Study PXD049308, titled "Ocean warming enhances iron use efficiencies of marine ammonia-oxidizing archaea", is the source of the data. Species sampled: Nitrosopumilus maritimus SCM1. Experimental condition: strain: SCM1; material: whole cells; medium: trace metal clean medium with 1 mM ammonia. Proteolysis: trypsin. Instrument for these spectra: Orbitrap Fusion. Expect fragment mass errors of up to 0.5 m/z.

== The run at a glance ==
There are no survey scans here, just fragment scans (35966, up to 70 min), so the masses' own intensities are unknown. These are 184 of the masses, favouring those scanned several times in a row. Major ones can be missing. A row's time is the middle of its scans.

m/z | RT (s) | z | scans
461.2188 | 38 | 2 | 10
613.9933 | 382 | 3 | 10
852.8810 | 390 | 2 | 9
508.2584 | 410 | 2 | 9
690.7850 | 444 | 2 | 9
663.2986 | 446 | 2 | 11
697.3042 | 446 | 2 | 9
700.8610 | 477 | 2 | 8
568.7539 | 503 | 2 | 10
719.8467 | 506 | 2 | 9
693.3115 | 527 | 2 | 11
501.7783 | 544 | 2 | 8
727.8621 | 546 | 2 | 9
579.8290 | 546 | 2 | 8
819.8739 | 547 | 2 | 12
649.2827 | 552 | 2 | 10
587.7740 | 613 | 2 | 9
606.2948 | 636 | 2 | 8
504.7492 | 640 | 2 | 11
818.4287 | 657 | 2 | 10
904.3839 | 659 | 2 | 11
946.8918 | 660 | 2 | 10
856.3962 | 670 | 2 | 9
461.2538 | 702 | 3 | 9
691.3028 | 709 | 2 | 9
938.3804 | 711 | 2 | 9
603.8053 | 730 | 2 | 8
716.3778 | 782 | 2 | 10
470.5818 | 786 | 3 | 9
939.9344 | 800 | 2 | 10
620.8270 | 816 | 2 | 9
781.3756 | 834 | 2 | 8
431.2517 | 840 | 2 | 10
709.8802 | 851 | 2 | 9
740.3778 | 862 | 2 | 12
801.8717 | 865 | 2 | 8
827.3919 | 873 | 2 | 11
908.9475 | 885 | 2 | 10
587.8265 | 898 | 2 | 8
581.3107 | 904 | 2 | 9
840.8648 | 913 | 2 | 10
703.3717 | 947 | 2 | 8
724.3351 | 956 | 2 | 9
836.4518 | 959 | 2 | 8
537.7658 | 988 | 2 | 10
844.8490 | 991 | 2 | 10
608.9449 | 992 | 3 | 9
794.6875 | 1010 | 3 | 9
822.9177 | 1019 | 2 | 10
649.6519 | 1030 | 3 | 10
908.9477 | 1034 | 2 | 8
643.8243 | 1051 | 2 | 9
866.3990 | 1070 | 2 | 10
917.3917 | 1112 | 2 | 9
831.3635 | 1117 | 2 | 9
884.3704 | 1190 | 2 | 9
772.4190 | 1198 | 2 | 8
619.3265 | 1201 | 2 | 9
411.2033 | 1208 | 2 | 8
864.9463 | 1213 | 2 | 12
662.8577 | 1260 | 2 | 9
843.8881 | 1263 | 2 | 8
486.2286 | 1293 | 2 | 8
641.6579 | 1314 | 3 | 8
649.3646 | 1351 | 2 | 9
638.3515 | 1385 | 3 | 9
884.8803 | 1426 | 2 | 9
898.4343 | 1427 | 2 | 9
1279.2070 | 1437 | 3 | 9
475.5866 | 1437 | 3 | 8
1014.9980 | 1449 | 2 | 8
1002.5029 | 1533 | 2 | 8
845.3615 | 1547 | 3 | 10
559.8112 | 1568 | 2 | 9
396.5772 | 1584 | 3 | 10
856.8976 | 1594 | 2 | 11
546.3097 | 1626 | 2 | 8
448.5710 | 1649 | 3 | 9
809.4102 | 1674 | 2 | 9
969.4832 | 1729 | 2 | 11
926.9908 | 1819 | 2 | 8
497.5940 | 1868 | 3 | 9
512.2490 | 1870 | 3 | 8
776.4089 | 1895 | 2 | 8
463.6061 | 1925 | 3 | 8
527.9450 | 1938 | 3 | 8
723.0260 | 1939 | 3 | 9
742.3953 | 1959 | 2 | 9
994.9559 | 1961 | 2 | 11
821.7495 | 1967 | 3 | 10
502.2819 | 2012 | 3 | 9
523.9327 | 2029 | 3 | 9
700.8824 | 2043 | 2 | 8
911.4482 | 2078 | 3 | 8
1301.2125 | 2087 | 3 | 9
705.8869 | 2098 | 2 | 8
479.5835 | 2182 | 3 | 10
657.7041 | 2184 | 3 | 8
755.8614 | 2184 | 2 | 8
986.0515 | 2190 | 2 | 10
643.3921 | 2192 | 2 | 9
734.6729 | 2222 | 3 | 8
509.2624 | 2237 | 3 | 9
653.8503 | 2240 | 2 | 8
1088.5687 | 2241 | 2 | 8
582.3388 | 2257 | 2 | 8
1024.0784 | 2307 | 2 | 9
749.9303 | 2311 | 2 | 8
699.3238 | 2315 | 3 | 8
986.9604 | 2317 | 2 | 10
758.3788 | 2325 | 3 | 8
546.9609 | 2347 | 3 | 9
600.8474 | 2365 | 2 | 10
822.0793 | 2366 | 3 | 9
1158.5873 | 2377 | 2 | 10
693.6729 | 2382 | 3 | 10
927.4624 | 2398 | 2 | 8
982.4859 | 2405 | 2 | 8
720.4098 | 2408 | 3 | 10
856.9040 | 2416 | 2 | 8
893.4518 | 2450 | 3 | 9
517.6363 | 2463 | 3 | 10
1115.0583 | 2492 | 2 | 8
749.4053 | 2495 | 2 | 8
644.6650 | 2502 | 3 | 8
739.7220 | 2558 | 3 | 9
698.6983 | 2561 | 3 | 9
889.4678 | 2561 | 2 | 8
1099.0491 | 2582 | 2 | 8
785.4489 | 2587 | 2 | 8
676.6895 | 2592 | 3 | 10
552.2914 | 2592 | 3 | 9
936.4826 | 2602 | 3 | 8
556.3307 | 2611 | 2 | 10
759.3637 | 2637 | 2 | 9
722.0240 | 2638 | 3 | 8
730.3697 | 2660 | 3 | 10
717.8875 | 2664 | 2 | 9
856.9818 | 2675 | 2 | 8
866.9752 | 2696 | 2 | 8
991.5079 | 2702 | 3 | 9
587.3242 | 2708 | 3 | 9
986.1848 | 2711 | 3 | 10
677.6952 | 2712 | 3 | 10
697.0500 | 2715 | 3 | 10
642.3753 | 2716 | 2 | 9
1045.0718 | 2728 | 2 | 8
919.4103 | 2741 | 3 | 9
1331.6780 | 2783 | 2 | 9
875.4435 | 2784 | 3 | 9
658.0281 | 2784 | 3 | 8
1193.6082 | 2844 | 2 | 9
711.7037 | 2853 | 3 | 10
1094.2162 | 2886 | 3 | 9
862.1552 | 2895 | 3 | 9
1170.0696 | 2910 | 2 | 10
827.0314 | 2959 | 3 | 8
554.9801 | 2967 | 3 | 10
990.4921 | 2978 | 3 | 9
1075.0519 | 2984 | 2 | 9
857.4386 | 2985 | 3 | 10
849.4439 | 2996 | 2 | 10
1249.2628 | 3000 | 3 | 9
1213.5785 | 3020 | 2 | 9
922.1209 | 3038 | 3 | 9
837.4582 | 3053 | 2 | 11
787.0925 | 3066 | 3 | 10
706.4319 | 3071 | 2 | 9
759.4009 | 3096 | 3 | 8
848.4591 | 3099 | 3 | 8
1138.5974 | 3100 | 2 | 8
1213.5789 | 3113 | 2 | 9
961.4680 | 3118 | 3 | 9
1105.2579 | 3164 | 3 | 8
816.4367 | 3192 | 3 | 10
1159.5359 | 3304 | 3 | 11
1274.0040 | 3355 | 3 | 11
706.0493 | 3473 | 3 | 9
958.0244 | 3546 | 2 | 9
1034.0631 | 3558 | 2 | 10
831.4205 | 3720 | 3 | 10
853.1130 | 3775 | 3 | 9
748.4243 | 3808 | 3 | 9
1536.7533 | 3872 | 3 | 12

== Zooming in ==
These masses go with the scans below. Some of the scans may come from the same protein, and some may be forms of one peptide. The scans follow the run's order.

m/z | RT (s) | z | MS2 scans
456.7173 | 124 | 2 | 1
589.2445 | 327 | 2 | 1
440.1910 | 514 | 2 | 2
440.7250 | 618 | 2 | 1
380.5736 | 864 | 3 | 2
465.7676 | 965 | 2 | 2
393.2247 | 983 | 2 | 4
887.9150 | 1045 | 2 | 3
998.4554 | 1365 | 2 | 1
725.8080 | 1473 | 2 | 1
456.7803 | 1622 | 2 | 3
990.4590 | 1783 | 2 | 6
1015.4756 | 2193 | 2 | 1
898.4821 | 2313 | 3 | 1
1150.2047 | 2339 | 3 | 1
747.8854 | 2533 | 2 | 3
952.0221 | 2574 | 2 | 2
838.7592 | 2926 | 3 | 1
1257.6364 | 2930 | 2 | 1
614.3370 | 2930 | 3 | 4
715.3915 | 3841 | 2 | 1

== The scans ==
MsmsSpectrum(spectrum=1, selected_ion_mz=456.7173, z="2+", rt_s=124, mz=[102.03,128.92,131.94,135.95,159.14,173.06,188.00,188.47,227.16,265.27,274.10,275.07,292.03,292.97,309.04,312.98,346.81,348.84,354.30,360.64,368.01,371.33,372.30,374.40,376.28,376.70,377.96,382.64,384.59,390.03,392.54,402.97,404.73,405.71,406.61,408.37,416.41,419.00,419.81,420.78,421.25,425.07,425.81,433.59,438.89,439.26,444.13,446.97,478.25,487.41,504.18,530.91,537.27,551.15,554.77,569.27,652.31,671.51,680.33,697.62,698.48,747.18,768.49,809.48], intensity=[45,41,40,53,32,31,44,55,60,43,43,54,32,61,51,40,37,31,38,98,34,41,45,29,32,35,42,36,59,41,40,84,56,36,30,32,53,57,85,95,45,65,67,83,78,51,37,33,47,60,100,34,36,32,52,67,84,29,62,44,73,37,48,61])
What it could be:
  NTQYMQK | probable
Fragment assignments:
| m/z | ion |
|---|---|
| 569.27 | y4 |
| 275.07 | y2 |
| 135.95 | imm Y |
| 188.00 | a2 |

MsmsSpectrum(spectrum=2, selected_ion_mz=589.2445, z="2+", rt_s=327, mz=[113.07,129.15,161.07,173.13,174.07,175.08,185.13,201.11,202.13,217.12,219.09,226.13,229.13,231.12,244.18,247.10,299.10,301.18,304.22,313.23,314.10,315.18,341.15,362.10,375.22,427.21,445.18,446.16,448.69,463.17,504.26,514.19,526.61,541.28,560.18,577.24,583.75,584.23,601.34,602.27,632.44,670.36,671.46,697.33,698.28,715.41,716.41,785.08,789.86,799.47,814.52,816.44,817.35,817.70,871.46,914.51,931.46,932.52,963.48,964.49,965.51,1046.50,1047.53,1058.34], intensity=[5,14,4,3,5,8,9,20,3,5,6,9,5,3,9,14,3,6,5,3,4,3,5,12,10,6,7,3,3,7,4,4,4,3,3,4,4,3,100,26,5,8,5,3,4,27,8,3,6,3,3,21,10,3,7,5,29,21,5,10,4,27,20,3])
What it could be:
  MDDTNPEAER | secure
Fragment assignments:
| m/z | ion |
|---|---|
| 601.34 | y5 |
| 931.46 | y8 |
| 1046.50 | y9 |
| 715.41 | y6 |
| 602.27 | y5+i |
| 932.52 | y8+i |
| 816.44 | y7 |
| 1047.53 | y9+i |
| 247.10 | b2 |
| 362.10 | b3 |
| 375.22 | y3 |
| 817.35 | y7+i |
| 716.41 | y6+i |
| 175.08 | y1 |
| 445.18 | b4-18 |
| 463.17 | b4 |
| 301.18 | y5(2+) |
| 219.09 | a2 |
| 914.51 | y8-17 |
| 304.22 | y2 |
| 229.13 | b2-18 |
| 577.24 | b5 |
| 698.28 | y6-17 |
| 504.26 | y4 |
| 697.33 | y6-18 |
| 584.23 | y5-17 |
| 560.18 | b5-17 |
| 799.47 | y7-17 |

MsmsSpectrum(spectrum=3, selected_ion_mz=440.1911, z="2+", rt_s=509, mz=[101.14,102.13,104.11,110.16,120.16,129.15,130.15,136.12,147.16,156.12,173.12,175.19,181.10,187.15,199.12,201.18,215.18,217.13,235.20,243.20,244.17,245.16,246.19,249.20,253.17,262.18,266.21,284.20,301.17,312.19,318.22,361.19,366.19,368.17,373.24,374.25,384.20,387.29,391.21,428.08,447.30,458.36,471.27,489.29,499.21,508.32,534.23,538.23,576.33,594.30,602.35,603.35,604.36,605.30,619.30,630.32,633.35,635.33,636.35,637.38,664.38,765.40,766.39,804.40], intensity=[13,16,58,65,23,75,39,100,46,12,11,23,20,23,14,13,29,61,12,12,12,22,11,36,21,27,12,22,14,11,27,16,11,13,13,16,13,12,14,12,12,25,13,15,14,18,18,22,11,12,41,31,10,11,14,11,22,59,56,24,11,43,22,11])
What it could be:
  DEPFEDK | secure
Fragment assignments:
| m/z | ion |
|---|---|
| 129.15 | y1-18 |
| 217.13 | a2 |
| 635.33 | y5 |
| 147.16 | y1 |
| 262.18 | y2 |
| 318.22 | y5(2+) |
| 120.16 | imm F |
| 538.23 | y4 |
| 245.16 | b2 |
| 489.29 | b4 |
| 391.21 | y3 |
| 373.24 | y3-18 |
| 471.27 | b4-18 |

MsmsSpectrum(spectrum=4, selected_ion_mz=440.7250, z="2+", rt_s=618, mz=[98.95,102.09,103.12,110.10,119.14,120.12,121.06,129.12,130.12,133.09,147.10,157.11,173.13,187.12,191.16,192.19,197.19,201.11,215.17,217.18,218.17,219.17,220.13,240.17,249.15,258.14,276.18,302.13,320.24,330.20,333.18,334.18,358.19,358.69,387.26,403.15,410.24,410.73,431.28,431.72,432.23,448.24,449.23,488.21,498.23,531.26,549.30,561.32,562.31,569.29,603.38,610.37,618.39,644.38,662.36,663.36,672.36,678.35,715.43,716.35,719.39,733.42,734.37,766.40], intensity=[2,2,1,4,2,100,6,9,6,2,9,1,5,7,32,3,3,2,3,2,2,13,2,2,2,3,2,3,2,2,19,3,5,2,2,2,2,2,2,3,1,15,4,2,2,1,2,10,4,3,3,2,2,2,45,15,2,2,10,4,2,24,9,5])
What it could be:
  FATLDGEK | secure
Fragment assignments:
| m/z | ion |
|---|---|
| 662.36 | y6 |
| 191.16 | a2 |
| 733.42 | y7 |
| 333.18 | y3 |
| 663.36 | y6+i |
| 448.24 | y4 |
| 219.17 | b2 |
| 561.32 | y5 |
| 715.43 | y7-18 |
| 129.12 | y1-18 |
| 147.10 | y1 |
| 734.37 | b7 |
| 449.23 | y4+i |
| 562.31 | y5+i |
| 302.13 | b3-18 |
| 258.14 | y2-18 |
| 431.72 | precursor-18(2+) |
| 644.38 | y6-18 |
| 276.18 | y2 |
| 320.24 | b3 |
| 431.28 | y4-17 |

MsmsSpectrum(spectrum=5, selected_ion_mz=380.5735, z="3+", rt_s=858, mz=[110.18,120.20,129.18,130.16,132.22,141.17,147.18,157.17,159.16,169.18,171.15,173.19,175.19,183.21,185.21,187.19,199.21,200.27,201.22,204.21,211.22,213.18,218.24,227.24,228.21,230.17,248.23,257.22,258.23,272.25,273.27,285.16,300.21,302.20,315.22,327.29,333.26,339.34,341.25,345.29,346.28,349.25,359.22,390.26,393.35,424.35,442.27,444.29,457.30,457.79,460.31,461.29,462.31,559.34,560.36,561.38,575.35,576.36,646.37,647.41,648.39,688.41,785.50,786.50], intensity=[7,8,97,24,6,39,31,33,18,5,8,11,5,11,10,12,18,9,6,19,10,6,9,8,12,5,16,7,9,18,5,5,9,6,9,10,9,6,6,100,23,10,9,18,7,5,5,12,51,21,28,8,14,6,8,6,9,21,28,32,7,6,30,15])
What it could be:
  IIKPLIEEGK | secure
Fragment assignments:
| m/z | ion |
|---|---|
| 129.18 | y1-18 |
| 457.30 | y8(2+) |
| 147.18 | y1 |
| 785.50 | y7 |
| 204.21 | y2 |
| 199.21 | a2 |
| 786.50 | y7+i |
| 462.31 | y4 |
| 444.29 | y4-18 |
| 187.19 | y2-17 |
| 327.29 | a3 |
| 315.22 | y3-18 |
| 333.26 | y3 |
| 575.35 | y5 |
| 227.24 | b2 |
| 393.35 | y7(2+) |
| 688.41 | y6 |

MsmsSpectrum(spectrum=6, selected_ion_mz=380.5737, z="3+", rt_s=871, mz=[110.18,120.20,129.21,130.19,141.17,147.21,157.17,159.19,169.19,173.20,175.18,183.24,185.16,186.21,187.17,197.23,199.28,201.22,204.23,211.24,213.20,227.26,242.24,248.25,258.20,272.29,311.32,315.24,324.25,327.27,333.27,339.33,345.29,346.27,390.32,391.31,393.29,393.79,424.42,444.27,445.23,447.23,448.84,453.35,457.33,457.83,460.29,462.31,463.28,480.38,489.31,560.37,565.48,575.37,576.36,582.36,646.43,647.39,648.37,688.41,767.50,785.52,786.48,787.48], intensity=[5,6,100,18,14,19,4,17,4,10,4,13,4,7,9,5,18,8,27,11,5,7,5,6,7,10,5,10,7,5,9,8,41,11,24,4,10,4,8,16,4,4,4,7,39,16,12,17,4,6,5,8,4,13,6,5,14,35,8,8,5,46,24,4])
The same precursor as scan 5 and at about the same time. Recurring here: that scan's y2, y3, y4, y5, y6, y7, y7(2+) and y8(2+).
What it could be:
  IIKPLIEEGK | secure
Fragment assignments:
| m/z | ion |
|---|---|
| 129.21 | y1-18 |
| 785.52 | y7 |
| 457.33 | y8(2+) |
| 204.23 | y2 |
| 786.48 | y7+i |
| 147.21 | y1 |
| 199.28 | a2 |
| 462.31 | y4 |
| 444.27 | y4-18 |
| 575.37 | y5 |
| 315.24 | y3-18 |
| 393.29 | y7(2+) |
| 187.17 | y2-17 |
| 333.27 | y3 |
| 688.41 | y6 |
| 424.42 | a4 |
| 186.21 | y2-18 |
| 227.26 | b2 |
| 576.36 | y5+i |
| 327.27 | a3 |
| 767.50 | y7-18 |
| 565.48 | b5 |
| 463.28 | y4+i |

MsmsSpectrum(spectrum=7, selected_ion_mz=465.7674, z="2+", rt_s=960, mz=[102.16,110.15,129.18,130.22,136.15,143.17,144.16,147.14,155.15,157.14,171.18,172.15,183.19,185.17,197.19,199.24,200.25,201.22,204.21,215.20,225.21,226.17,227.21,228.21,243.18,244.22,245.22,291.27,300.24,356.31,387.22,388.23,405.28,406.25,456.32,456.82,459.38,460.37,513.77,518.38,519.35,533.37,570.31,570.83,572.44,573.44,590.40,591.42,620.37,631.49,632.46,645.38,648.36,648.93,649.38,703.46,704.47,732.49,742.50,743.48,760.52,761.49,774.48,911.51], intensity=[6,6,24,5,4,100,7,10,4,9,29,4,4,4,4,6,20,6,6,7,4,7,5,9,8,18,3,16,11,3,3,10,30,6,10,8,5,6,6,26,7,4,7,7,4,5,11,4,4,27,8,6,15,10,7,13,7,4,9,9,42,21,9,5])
What it could be:
  GIELINSGK | secure
Fragment assignments:
| m/z | ion |
|---|---|
| 143.17 | a2 |
| 760.52 | y7 |
| 405.28 | y4 |
| 171.18 | b2 |
| 631.49 | y6 |
| 518.38 | y5 |
| 129.18 | y1-18 |
| 761.49 | y7+i |
| 291.27 | y3 |
| 300.24 | b3 |
| 388.23 | y4-17 |
| 147.14 | y1 |
| 742.50 | y7-18 |
| 632.46 | y6+i |
| 456.82 | precursor-18(2+) |
| 519.35 | y5+i |
| 406.25 | y4+i |
| 204.21 | y2 |
| 387.22 | y4-18 |

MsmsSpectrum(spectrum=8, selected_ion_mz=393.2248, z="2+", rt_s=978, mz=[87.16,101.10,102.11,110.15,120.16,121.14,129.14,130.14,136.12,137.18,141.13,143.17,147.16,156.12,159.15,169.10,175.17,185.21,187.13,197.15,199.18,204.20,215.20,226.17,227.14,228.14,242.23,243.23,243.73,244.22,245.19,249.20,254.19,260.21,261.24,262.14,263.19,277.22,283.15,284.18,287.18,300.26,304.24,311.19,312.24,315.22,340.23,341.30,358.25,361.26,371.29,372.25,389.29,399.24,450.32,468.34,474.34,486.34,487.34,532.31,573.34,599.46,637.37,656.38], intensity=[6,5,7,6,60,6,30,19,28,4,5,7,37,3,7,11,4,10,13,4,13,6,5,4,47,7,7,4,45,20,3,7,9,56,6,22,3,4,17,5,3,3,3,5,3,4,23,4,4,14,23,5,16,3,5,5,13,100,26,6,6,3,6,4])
What it could be:
  EGLPELK | secure
Fragment assignments:
| m/z | ion |
|---|---|
| 486.34 | y4 |
| 260.21 | y2 |
| 243.73 | y4(2+) |
| 147.16 | y1 |
| 129.14 | y1-18 |
| 487.34 | y4+i |
| 371.29 | y3-18 |
| 283.15 | b3-17 |
| 389.29 | y3 |
| 187.13 | b2 |
| 169.10 | b2-18 |
| 242.23 | y2-18 |
| 159.15 | a2 |
| 102.11 | a1 |
| 468.34 | y4-18 |
| 656.38 | y6 |
| 599.46 | y5 |

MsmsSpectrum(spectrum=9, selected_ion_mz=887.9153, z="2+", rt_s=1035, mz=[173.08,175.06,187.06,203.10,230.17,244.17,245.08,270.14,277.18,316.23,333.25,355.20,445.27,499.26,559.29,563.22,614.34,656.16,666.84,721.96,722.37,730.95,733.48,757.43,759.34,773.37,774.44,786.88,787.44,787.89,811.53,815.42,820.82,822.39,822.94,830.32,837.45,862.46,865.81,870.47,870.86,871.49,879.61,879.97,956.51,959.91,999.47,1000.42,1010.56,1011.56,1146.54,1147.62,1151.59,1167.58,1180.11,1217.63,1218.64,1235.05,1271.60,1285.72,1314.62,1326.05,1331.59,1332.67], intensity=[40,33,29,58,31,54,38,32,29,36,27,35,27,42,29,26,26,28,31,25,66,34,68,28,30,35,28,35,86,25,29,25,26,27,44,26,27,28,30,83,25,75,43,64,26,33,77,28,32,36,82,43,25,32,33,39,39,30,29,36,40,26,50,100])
What it could be:
  MALQNAFEHGGQTQDK | secure
Fragment assignments:
| m/z | ion |
|---|---|
| 870.47 | y8 |
| 1146.54 | y10 |
| 999.47 | y9 |
| 733.48 | y7 |
| 203.10 | b2 |
| 1331.59 | y12 |
| 1147.62 | y10+i |
| 1217.63 | y11 |
| 316.23 | b3 |
| 786.88 | y14(2+) |
| 175.06 | a2 |
| 759.34 | b7-17 |
| 1000.42 | y9+i |
| 757.43 | b14(2+) |
| 822.39 | y15(2+) |

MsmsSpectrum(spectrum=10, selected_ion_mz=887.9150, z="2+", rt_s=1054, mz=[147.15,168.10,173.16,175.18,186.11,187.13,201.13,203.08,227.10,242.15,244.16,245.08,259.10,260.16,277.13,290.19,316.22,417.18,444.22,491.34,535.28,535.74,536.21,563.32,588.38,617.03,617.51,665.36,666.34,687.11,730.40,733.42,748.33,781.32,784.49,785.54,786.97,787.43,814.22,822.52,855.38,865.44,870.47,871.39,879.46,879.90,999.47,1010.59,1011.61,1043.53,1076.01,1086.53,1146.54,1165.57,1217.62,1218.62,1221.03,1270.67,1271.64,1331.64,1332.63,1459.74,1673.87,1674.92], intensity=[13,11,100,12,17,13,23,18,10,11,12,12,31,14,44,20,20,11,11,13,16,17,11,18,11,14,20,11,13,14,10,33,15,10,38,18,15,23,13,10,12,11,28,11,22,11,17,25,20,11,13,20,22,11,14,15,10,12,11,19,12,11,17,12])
The same precursor as scan 9 and at about the same time. The peaks in common include that scan's y7, y8, y9, y10, y11, y12, y14(2+) and y15(2+).
What it could be:
  MALQNAFEHGGQTQDK | secure
Fragment assignments:
| m/z | ion |
|---|---|
| 733.42 | y7 |
| 870.47 | y8 |
| 1146.54 | y10 |
| 316.22 | b3 |
| 1331.64 | y12 |
| 203.08 | b2 |
| 999.47 | y9 |
| 786.97 | y14(2+) |
| 1217.62 | y11 |
| 147.15 | y1 |
| 666.34 | y12(2+) |
| 491.34 | y4 |
| 245.08 | y2-17 |
| 244.16 | y2-18 |
| 175.18 | a2 |
| 1332.63 | y12+i |
| 444.22 | b4 |
| 871.39 | y8+i |
| 1459.74 | y13 |
| 730.40 | y13(2+) |
| 822.52 | y15(2+) |

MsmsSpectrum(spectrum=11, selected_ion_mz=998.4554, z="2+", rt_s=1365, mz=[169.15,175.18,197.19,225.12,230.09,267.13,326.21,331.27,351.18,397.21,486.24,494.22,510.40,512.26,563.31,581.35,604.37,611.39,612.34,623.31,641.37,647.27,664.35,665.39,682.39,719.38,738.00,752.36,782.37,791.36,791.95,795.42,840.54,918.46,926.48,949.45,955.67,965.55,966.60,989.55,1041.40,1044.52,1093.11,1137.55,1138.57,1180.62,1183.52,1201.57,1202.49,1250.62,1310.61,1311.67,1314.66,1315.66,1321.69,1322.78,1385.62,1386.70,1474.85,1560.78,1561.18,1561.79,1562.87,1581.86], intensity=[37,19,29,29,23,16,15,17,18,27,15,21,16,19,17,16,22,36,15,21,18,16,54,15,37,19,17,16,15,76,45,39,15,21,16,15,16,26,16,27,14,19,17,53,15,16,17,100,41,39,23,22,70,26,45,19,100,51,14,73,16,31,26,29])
What it could be:
  ELGDPVAIC(+57.02)M(+15.99)TETESATR | secure
Fragment assignments:
| m/z | ion |
|---|---|
| 1201.57 | y10 |
| 1385.62 | y12 |
| 791.36 | y14(2+) |
| 1314.66 | y11 |
| 664.35 | y6 |
| 1386.70 | y12+i |
| 1202.49 | y10+i |
| 795.42 | b8 |
| 682.39 | b7 |
| 611.39 | b6 |
| 1581.86 | y14 |
| 225.12 | b2-18 |
| 397.21 | b4-18 |
| 989.55 | precursor-18(2+) |
| 1315.66 | y11+i |
| 494.22 | b5-18 |
| 175.18 | y1 |
| 512.26 | b5 |
| 563.31 | y5 |
| 1183.52 | y10-18 |
| 955.67 | b9 |
| 665.39 | y6+i |
| 612.34 | b6+i |
| 1041.40 | y9 |

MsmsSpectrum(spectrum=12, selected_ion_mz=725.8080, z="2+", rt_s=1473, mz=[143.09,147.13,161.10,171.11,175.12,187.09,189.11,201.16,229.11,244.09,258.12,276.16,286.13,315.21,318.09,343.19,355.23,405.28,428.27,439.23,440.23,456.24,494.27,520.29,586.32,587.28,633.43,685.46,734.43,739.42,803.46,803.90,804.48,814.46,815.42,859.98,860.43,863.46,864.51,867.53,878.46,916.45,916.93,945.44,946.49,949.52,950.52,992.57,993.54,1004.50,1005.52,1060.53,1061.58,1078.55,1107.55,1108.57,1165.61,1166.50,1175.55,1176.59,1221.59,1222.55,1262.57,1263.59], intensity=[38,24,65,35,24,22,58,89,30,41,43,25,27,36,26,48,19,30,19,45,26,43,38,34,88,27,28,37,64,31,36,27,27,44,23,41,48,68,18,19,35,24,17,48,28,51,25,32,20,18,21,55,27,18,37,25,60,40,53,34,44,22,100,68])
What it could be:
  STSDDMEVFYEK | secure
Fragment assignments:
| m/z | ion |
|---|---|
| 1262.57 | y10 |
| 586.32 | y4 |
| 1263.59 | y10+i |
| 161.10 | a2 |
| 189.11 | b2 |
| 1060.53 | y8 |
| 1175.55 | y9 |
| 945.44 | y7 |
| 439.23 | y3 |
| 814.46 | y6 |
| 258.12 | b3-18 |
| 685.46 | y5 |
| 171.11 | b2-18 |
| 1176.59 | y9+i |
| 946.49 | y7+i |
| 587.28 | y4+i |
| 1061.58 | y8+i |
| 276.16 | b3 or y2 |
| 147.13 | y1 |
| 815.42 | y6+i |

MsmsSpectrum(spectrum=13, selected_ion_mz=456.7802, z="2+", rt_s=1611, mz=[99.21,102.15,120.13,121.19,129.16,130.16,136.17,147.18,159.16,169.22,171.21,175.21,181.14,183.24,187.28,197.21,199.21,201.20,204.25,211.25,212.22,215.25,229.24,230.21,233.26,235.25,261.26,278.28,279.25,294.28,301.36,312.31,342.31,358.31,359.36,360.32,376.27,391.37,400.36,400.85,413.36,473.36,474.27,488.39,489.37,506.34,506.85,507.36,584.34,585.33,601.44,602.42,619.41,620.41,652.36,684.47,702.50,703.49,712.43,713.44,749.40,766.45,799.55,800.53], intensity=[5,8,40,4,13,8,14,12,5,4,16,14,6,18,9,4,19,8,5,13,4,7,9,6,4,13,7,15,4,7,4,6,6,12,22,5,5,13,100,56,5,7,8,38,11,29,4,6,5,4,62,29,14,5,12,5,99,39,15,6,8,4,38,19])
What it could be:
  LPTLEALR | secure
Fragment assignments:
| m/z | ion |
|---|---|
| 400.36 | y7(2+) |
| 702.50 | y6 |
| 601.44 | y5 |
| 703.49 | y6+i |
| 799.55 | y7 |
| 488.39 | y4 |
| 602.42 | y5+i |
| 359.36 | y3 |
| 800.53 | y7+i |
| 183.24 | a2 |
| 175.21 | y1 |
| 211.25 | b2 |
| 489.37 | y4+i |
| 294.28 | b3-18 |
| 312.31 | b3 |
| 342.31 | y3-17 |
| 360.32 | y3+i |
| 684.47 | y6-18 |
| 584.34 | y5-17 |
| 301.36 | y5(2+) |

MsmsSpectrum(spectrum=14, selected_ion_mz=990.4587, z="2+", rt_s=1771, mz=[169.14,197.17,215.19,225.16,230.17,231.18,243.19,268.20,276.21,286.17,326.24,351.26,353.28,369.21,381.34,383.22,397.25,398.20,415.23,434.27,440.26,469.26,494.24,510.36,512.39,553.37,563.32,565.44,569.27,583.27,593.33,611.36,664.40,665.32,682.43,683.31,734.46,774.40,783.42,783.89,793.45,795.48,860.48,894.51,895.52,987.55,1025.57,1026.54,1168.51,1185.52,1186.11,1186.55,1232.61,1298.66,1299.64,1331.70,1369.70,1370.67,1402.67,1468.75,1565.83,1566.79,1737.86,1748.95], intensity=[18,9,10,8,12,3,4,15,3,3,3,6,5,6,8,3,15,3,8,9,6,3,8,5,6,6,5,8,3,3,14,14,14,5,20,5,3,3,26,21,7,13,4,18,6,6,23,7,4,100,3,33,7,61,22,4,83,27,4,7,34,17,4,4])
Relative to scan 11, the neutral mass is about 15.99 Da lighter. Recurring here: scan 11's b5, b6, b7, b8 and y5. Moved by the same mass: that scan's y9 to 1025.57, y10 to 1185.52, y11 to 1298.66, y12 to 1369.70, y14 to 1565.83.
What it could be:
  ELGDPVAIC(+57.02)MTETESATR | secure
Fragment assignments:
| m/z | ion |
|---|---|
| 1185.52 | y10 |
| 1369.70 | y12 |
| 1298.66 | y11 |
| 1565.83 | y14 |
| 1370.67 | y12+i |
| 783.42 | y14(2+) |
| 1025.57 | y9 |
| 1299.64 | y11+i |
| 682.43 | b7 |
| 894.51 | y8 |
| 1566.79 | y14+i |
| 397.25 | b4-18 |
| 664.40 | y6 or b7-18 |
| 611.36 | b6 |
| 593.33 | b6-18 |
| 795.48 | b8 |
| 215.19 | a2 |
| 434.27 | y4 |
| 494.24 | b5-18 |
| 415.23 | b4 |
| 225.16 | b2-18 |
| 793.45 | y7 |
| 1468.75 | y13 |
| 1026.54 | y9+i |
| 895.52 | y8+i |
| 512.39 | b5 |
| 563.32 | y5 |
| 683.31 | b7+i |
| 1737.86 | y16 |
| 1168.51 | y10-17 |
| 243.19 | b2 |
| 860.48 | y16-18(2+) |
| 774.40 | y14-18(2+) |
| 276.21 | y2 |
| 583.27 | a6 |

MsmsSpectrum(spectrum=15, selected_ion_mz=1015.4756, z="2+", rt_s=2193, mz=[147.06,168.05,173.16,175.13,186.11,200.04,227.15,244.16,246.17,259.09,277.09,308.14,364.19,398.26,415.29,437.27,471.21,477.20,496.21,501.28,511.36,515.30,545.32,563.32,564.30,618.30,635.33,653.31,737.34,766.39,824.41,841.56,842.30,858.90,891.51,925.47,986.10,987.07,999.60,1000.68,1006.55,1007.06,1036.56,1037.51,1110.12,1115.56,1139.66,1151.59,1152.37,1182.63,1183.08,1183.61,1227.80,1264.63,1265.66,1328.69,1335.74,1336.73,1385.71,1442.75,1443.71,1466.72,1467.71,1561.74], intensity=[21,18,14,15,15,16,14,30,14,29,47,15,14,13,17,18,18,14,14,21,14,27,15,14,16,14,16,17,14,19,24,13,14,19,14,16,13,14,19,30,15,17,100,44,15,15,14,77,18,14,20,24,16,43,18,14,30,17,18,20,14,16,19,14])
What it could be:
  ISSFEMAIDPDQC(+57.02)VYVR | secure
Fragment assignments:
| m/z | ion |
|---|---|
| 1036.56 | y8 |
| 1151.59 | y9 |
| 1037.51 | y8+i |
| 1264.63 | y10 |
| 1335.74 | y11 |
| 824.41 | y6 |
| 766.39 | b7 |
| 1265.66 | y10+i |
| 437.27 | y3 |
| 1336.73 | y11+i |
| 1466.72 | y12 |
| 564.30 | b5 |
| 175.13 | y1 |
| 1006.55 | precursor-18(2+) |
| 173.16 | a2 |

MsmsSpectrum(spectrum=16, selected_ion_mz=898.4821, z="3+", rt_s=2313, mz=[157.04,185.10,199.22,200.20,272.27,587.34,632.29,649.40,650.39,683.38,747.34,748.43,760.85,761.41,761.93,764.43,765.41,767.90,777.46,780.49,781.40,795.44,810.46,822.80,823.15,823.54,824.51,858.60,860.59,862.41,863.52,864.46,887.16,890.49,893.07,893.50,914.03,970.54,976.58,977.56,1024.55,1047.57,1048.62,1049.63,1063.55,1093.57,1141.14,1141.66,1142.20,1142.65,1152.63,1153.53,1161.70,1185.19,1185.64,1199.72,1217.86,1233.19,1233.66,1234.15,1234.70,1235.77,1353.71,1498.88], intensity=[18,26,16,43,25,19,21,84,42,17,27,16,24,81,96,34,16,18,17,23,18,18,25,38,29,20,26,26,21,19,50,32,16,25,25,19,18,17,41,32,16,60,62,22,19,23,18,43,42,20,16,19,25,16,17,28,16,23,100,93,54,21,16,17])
What it could be:
  DLDGNPLKVTFQAVVDNLATIANHK | probable
Fragment assignments:
| m/z | ion |
|---|---|
| 1047.57 | b20-18(2+) |
| 822.80 | y23(3+) |
| 747.34 | y14(2+) |
| 1233.19 | y23(2+) |
| 862.41 | y16-18(2+) |
| 914.03 | b17(2+) |
| 970.54 | b18(2+) |
| 1498.88 | b14 |
| 683.38 | y6 or y13(2+) |

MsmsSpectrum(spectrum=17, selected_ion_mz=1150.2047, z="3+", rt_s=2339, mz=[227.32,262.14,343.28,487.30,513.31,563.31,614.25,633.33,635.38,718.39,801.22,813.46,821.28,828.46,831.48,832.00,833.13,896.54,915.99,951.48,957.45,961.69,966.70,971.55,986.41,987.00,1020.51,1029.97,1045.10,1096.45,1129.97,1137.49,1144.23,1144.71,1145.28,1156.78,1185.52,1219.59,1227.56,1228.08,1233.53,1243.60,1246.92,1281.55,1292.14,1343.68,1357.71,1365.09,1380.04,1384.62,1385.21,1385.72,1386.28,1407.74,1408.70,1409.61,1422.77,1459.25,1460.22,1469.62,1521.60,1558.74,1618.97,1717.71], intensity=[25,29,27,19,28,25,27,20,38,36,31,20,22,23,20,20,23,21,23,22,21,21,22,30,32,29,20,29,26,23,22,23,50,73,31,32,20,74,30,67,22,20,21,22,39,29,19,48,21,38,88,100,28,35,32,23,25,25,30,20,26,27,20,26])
What it could be:
  TSELTTSFKPVQDIAIC(+57.02)GEC(+57.02)GFKDEPFEDK | probable
Fragment assignments:
| m/z | ion |
|---|---|
| 1144.23 | precursor-18(3+) |
| 1365.09 | y23(2+) |
| 635.38 | y5 |
| 1407.74 | b25(2+) |
| 1227.56 | y21(2+) |
| 262.14 | y2 |
| 1717.71 | y14 |
| 1459.25 | y25(2+) |
| 915.99 | y15(2+) |
| 1137.49 | y9-17 |
| 1129.97 | y19(2+) |
| 951.48 | y16(2+) |
| 633.33 | b6 |
| 1020.51 | b27(3+) |
| 1618.97 | b15 |

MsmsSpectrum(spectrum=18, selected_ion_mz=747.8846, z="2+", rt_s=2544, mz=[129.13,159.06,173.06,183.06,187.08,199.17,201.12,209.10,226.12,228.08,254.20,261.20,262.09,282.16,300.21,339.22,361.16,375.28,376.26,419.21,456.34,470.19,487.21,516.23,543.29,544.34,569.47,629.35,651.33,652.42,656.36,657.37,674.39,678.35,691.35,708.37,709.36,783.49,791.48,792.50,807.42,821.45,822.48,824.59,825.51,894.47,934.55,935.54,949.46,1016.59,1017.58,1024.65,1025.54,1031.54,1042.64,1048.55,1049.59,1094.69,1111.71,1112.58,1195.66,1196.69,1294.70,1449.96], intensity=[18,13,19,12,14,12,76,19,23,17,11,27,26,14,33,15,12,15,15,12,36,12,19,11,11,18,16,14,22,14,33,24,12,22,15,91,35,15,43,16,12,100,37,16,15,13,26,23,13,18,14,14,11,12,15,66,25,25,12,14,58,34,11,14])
What it could be:
  EAVFNILGFQDNK | secure
Fragment assignments:
| m/z | ion |
|---|---|
| 821.45 | y7 |
| 708.37 | y6 |
| 201.12 | b2 |
| 1048.55 | y9 |
| 1195.66 | y10 |
| 822.48 | y7+i |
| 709.36 | y6+i |
| 1196.69 | y10+i |
| 656.36 | b6-18 |
| 300.21 | b3 |
| 261.20 | y2 |
| 934.55 | y8 |
| 1049.59 | y9+i |
| 651.33 | y5 |
| 487.21 | y4-17 |
| 173.06 | a2 |
| 544.34 | b5-17 |
| 129.13 | y1-18 |
| 376.26 | y3 |
| 691.35 | y6-17 |
| 282.16 | b3-18 |
| 1031.54 | y9-17 |
| 419.21 | a4 |
| 674.39 | b6 |
| 183.06 | b2-18 |
| 1294.70 | y11 |
| 543.29 | b5-18 |

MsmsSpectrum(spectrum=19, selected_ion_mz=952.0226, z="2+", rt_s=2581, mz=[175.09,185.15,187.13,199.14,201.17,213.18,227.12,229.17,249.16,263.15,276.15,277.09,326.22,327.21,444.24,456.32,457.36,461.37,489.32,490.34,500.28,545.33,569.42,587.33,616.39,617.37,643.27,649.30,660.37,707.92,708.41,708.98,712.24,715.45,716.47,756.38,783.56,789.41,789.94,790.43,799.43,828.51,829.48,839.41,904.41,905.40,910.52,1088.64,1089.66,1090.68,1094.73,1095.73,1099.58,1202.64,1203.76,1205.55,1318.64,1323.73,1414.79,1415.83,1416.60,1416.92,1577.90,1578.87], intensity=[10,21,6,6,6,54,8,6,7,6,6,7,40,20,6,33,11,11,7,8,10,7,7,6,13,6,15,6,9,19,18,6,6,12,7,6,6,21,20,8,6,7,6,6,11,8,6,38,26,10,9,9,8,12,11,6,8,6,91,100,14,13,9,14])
What it could be:
  VILYPDNPYLVAEQLR | secure
Fragment assignments:
| m/z | ion |
|---|---|
| 1415.83 | y12+i |
| 1414.79 | y12 |
| 213.18 | b2 |
| 326.22 | b3 |
| 1088.64 | y9 |
| 1089.66 | y9+i |
| 789.41 | y13(2+) |
| 185.15 | a2 |
| 707.92 | y12(2+) |
| 616.39 | y5 |
| 1202.64 | y10 |
| 715.45 | y6 |
| 461.37 | a4 |
| 1203.76 | y10+i |
| 175.09 | y1 |
| 1577.90 | y13 |
| 545.33 | y4 |
| 828.51 | y7 |
| 489.32 | b4 |
| 716.47 | y6+i |
| 569.42 | b5-17 |
| 617.37 | y5+i |

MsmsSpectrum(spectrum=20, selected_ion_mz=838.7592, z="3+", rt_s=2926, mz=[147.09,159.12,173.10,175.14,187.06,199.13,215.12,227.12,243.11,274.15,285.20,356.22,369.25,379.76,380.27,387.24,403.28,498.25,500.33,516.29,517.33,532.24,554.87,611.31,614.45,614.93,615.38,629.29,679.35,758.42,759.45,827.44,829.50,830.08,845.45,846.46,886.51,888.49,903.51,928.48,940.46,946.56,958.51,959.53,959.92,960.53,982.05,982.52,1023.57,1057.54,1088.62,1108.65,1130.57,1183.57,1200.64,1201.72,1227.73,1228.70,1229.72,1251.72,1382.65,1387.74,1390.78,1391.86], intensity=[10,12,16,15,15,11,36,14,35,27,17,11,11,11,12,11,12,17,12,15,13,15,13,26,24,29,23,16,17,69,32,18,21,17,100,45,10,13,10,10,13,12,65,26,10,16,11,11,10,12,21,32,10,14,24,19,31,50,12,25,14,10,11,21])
What it could be:
  EISGEISEIVASVNQLSPEEQQK | secure
Fragment assignments:
| m/z | ion |
|---|---|
| 845.45 | y7 or b8 |
| 758.42 | y6 |
| 958.51 | y8 or b9 |
| 215.12 | a2 |
| 243.11 | b2 |
| 759.45 | y6+i |
| 611.31 | b6-18 |
| 1200.64 | y10 |
| 1201.72 | y10+i |
| 827.44 | b8-18 or y7-18 |
| 498.25 | b5-18 |
| 629.29 | b6 |
| 532.24 | y4 |
| 516.29 | b5 |
| 1183.57 | y10-17 |
| 940.46 | b9-18 or y8-18 |
| 1057.54 | b10 |
| 403.28 | y3 |
| 369.25 | b4-18 |
| 387.24 | b4 |
| 379.76 | y6(2+) |
| 147.09 | y1 |

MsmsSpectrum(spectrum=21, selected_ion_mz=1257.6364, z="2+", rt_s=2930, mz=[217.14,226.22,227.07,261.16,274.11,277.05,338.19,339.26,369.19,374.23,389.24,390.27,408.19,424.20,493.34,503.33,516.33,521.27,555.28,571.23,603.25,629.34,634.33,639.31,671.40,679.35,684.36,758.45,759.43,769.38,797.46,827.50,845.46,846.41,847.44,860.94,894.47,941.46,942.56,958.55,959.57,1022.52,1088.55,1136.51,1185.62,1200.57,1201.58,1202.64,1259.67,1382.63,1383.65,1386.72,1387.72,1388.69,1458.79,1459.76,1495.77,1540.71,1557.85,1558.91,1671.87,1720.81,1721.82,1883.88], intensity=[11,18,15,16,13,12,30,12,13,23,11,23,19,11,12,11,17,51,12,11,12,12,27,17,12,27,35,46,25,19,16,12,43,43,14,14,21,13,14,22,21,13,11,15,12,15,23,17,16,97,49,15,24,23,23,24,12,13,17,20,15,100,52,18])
The same neutral mass as scan 20, in a different charge state and at about the same time. Recurring here: that scan's b5, b6, y6 and y10.
What it could be:
  EISGEISEIVASVNQLSPEEQQK | probable
Fragment assignments:
| m/z | ion |
|---|---|
| 758.45 | y6 |
| 845.46 | y7 or b8 |
| 759.43 | y6+i |
| 958.55 | y8 or b9 |
| 516.33 | b5 |
| 1386.72 | y12 |
| 1200.57 | y10 |
| 941.46 | y8-17 or b9-17 |
| 369.19 | b4-18 |
| 827.50 | b8-18 or y7-18 |
| 629.34 | b6 |

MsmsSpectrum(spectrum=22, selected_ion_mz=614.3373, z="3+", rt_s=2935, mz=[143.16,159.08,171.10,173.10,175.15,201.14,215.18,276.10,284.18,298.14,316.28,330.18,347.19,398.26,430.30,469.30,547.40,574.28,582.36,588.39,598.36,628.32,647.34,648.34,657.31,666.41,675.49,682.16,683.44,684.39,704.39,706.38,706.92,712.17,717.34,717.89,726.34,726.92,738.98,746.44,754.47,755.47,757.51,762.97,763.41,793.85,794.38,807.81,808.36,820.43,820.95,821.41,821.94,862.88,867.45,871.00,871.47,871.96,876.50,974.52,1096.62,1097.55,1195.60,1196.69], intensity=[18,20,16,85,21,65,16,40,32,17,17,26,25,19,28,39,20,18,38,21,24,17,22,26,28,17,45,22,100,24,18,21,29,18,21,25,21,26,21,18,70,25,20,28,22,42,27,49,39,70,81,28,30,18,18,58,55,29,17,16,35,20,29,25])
What it could be:
  VTFQAVVDNLATIANHK | secure
Fragment assignments:
| m/z | ion |
|---|---|
| 683.44 | y6 |
| 173.10 | a2 |
| 820.95 | y15(2+) |
| 754.47 | y7 |
| 201.14 | b2 |
| 871.47 | y16(2+) |
| 469.30 | y4 |
| 582.36 | y5 |
| 1096.62 | y10 |
| 284.18 | y2 |
| 1195.60 | y11 |
| 330.18 | b3-18 |
| 648.34 | y12(2+) |
| 755.47 | y7+i |
| 1196.69 | y11+i |
| 684.39 | y6+i |
| 598.36 | y11(2+) |
| 1097.55 | y10+i |
| 547.40 | b5 |
| 398.26 | y3 |
| 867.45 | y8 |
| 666.41 | y6-17 |
| 628.32 | b6-18 |
| 974.52 | b9 |

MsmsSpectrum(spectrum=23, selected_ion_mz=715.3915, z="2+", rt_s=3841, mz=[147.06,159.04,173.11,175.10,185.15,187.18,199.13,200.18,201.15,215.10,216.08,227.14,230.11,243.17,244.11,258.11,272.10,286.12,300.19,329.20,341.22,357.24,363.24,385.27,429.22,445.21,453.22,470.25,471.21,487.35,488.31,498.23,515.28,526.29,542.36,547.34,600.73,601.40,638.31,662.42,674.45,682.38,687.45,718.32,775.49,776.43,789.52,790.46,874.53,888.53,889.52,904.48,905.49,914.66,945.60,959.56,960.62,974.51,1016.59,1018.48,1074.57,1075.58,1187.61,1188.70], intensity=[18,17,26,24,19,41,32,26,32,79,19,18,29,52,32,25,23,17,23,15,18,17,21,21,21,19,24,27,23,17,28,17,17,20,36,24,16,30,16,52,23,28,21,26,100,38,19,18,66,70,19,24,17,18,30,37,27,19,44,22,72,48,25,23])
What it could be:
  ELIDAILDALGMR | secure
Fragment assignments:
| m/z | ion |
|---|---|
| 775.49 | y7 |
| 215.10 | a2 |
| 1074.57 | y10 |
| 888.53 | y8 |
| 662.42 | y6 |
| 243.17 | b2 |
| 1075.58 | y10+i |
| 776.43 | y7+i |
| 959.56 | y9 |
| 542.36 | b5 |
| 960.62 | y9+i |
| 1187.61 | y11 |
| 547.34 | y5 |
| 453.22 | b4-18 |
| 175.10 | y1 |
| 1188.70 | y11+i |
| 363.24 | y3 |
| 889.52 | y8+i |

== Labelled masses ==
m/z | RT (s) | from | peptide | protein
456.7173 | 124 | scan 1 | NTQYMQK | Regulatory protein ArsR (A9A646)
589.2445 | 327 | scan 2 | MDDTNPEAER | gltX
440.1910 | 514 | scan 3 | DEPFEDK | Regulatory protein ArsR (A9A646)
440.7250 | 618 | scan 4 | FATLDGEK | Regulatory protein ArsR (A9A646)
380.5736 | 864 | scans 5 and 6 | IIKPLIEEGK | gltX
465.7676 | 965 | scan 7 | GIELINSGK | gltX
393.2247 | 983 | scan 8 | EGLPELK | gltX
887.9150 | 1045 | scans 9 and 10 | MALQNAFEHGGQTQDK | gltX
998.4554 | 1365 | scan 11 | ELGDPVAIC(+57.02)M(+15.99)TETESATR | Regulatory protein ArsR (A9A646)
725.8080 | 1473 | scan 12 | STSDDMEVFYEK | gltX
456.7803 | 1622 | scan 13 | LPTLEALR | gltX
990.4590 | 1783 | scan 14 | ELGDPVAIC(+57.02)MTETESATR | Regulatory protein ArsR (A9A646)
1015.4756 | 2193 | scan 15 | ISSFEMAIDPDQC(+57.02)VYVR | Uncharacterized conserved protein UCP005026 (A9A5B6)
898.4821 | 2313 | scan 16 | DLDGNPLKVTFQAVVDNLATIANHK | Uncharacterized conserved protein UCP005026 (A9A5B6)
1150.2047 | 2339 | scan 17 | TSELTTSFKPVQDIAIC(+57.02)GEC(+57.02)GFKDEPFEDK | Regulatory protein ArsR (A9A646)
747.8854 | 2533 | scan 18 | EAVFNILGFQDNK | Regulatory protein ArsR (A9A646)
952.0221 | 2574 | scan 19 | VILYPDNPYLVAEQLR | Uncharacterized conserved protein UCP005026 (A9A5B6)
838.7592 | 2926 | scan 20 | EISGEISEIVASVNQLSPEEQQK | gltX
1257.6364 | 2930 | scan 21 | EISGEISEIVASVNQLSPEEQQK | gltX
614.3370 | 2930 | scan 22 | VTFQAVVDNLATIANHK | Uncharacterized conserved protein UCP005026 (A9A5B6)
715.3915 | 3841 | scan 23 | ELIDAILDALGMR | gltX

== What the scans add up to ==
- Scans 1, 3, 4, 11, 14, 17 and 18: 6 peptides of Regulatory protein ArsR (Nmar_1628, A9A646). These scans cover residues 532-538, 552-564, 587-612 and 684-713 of its 723 residues.
- Scans 2, 5, 6, 7, 8, 9, 10, 12, 13, 20, 21 and 23: 9 peptides of Glutamate--tRNA ligase (gltX, A9A423). These scans cover residues 12-27, 46-68, 88-94, 139-148, 171-191, 306-318, 339-348 and 357-364 of its 569 residues.
- Scans 15, 16, 19 and 22: 4 peptides of Uncharacterized conserved protein UCP005026 (Nmar_0419, A9A5B6). These scans cover residues 122-137, 185-209 and 234-250 of its 259 residues.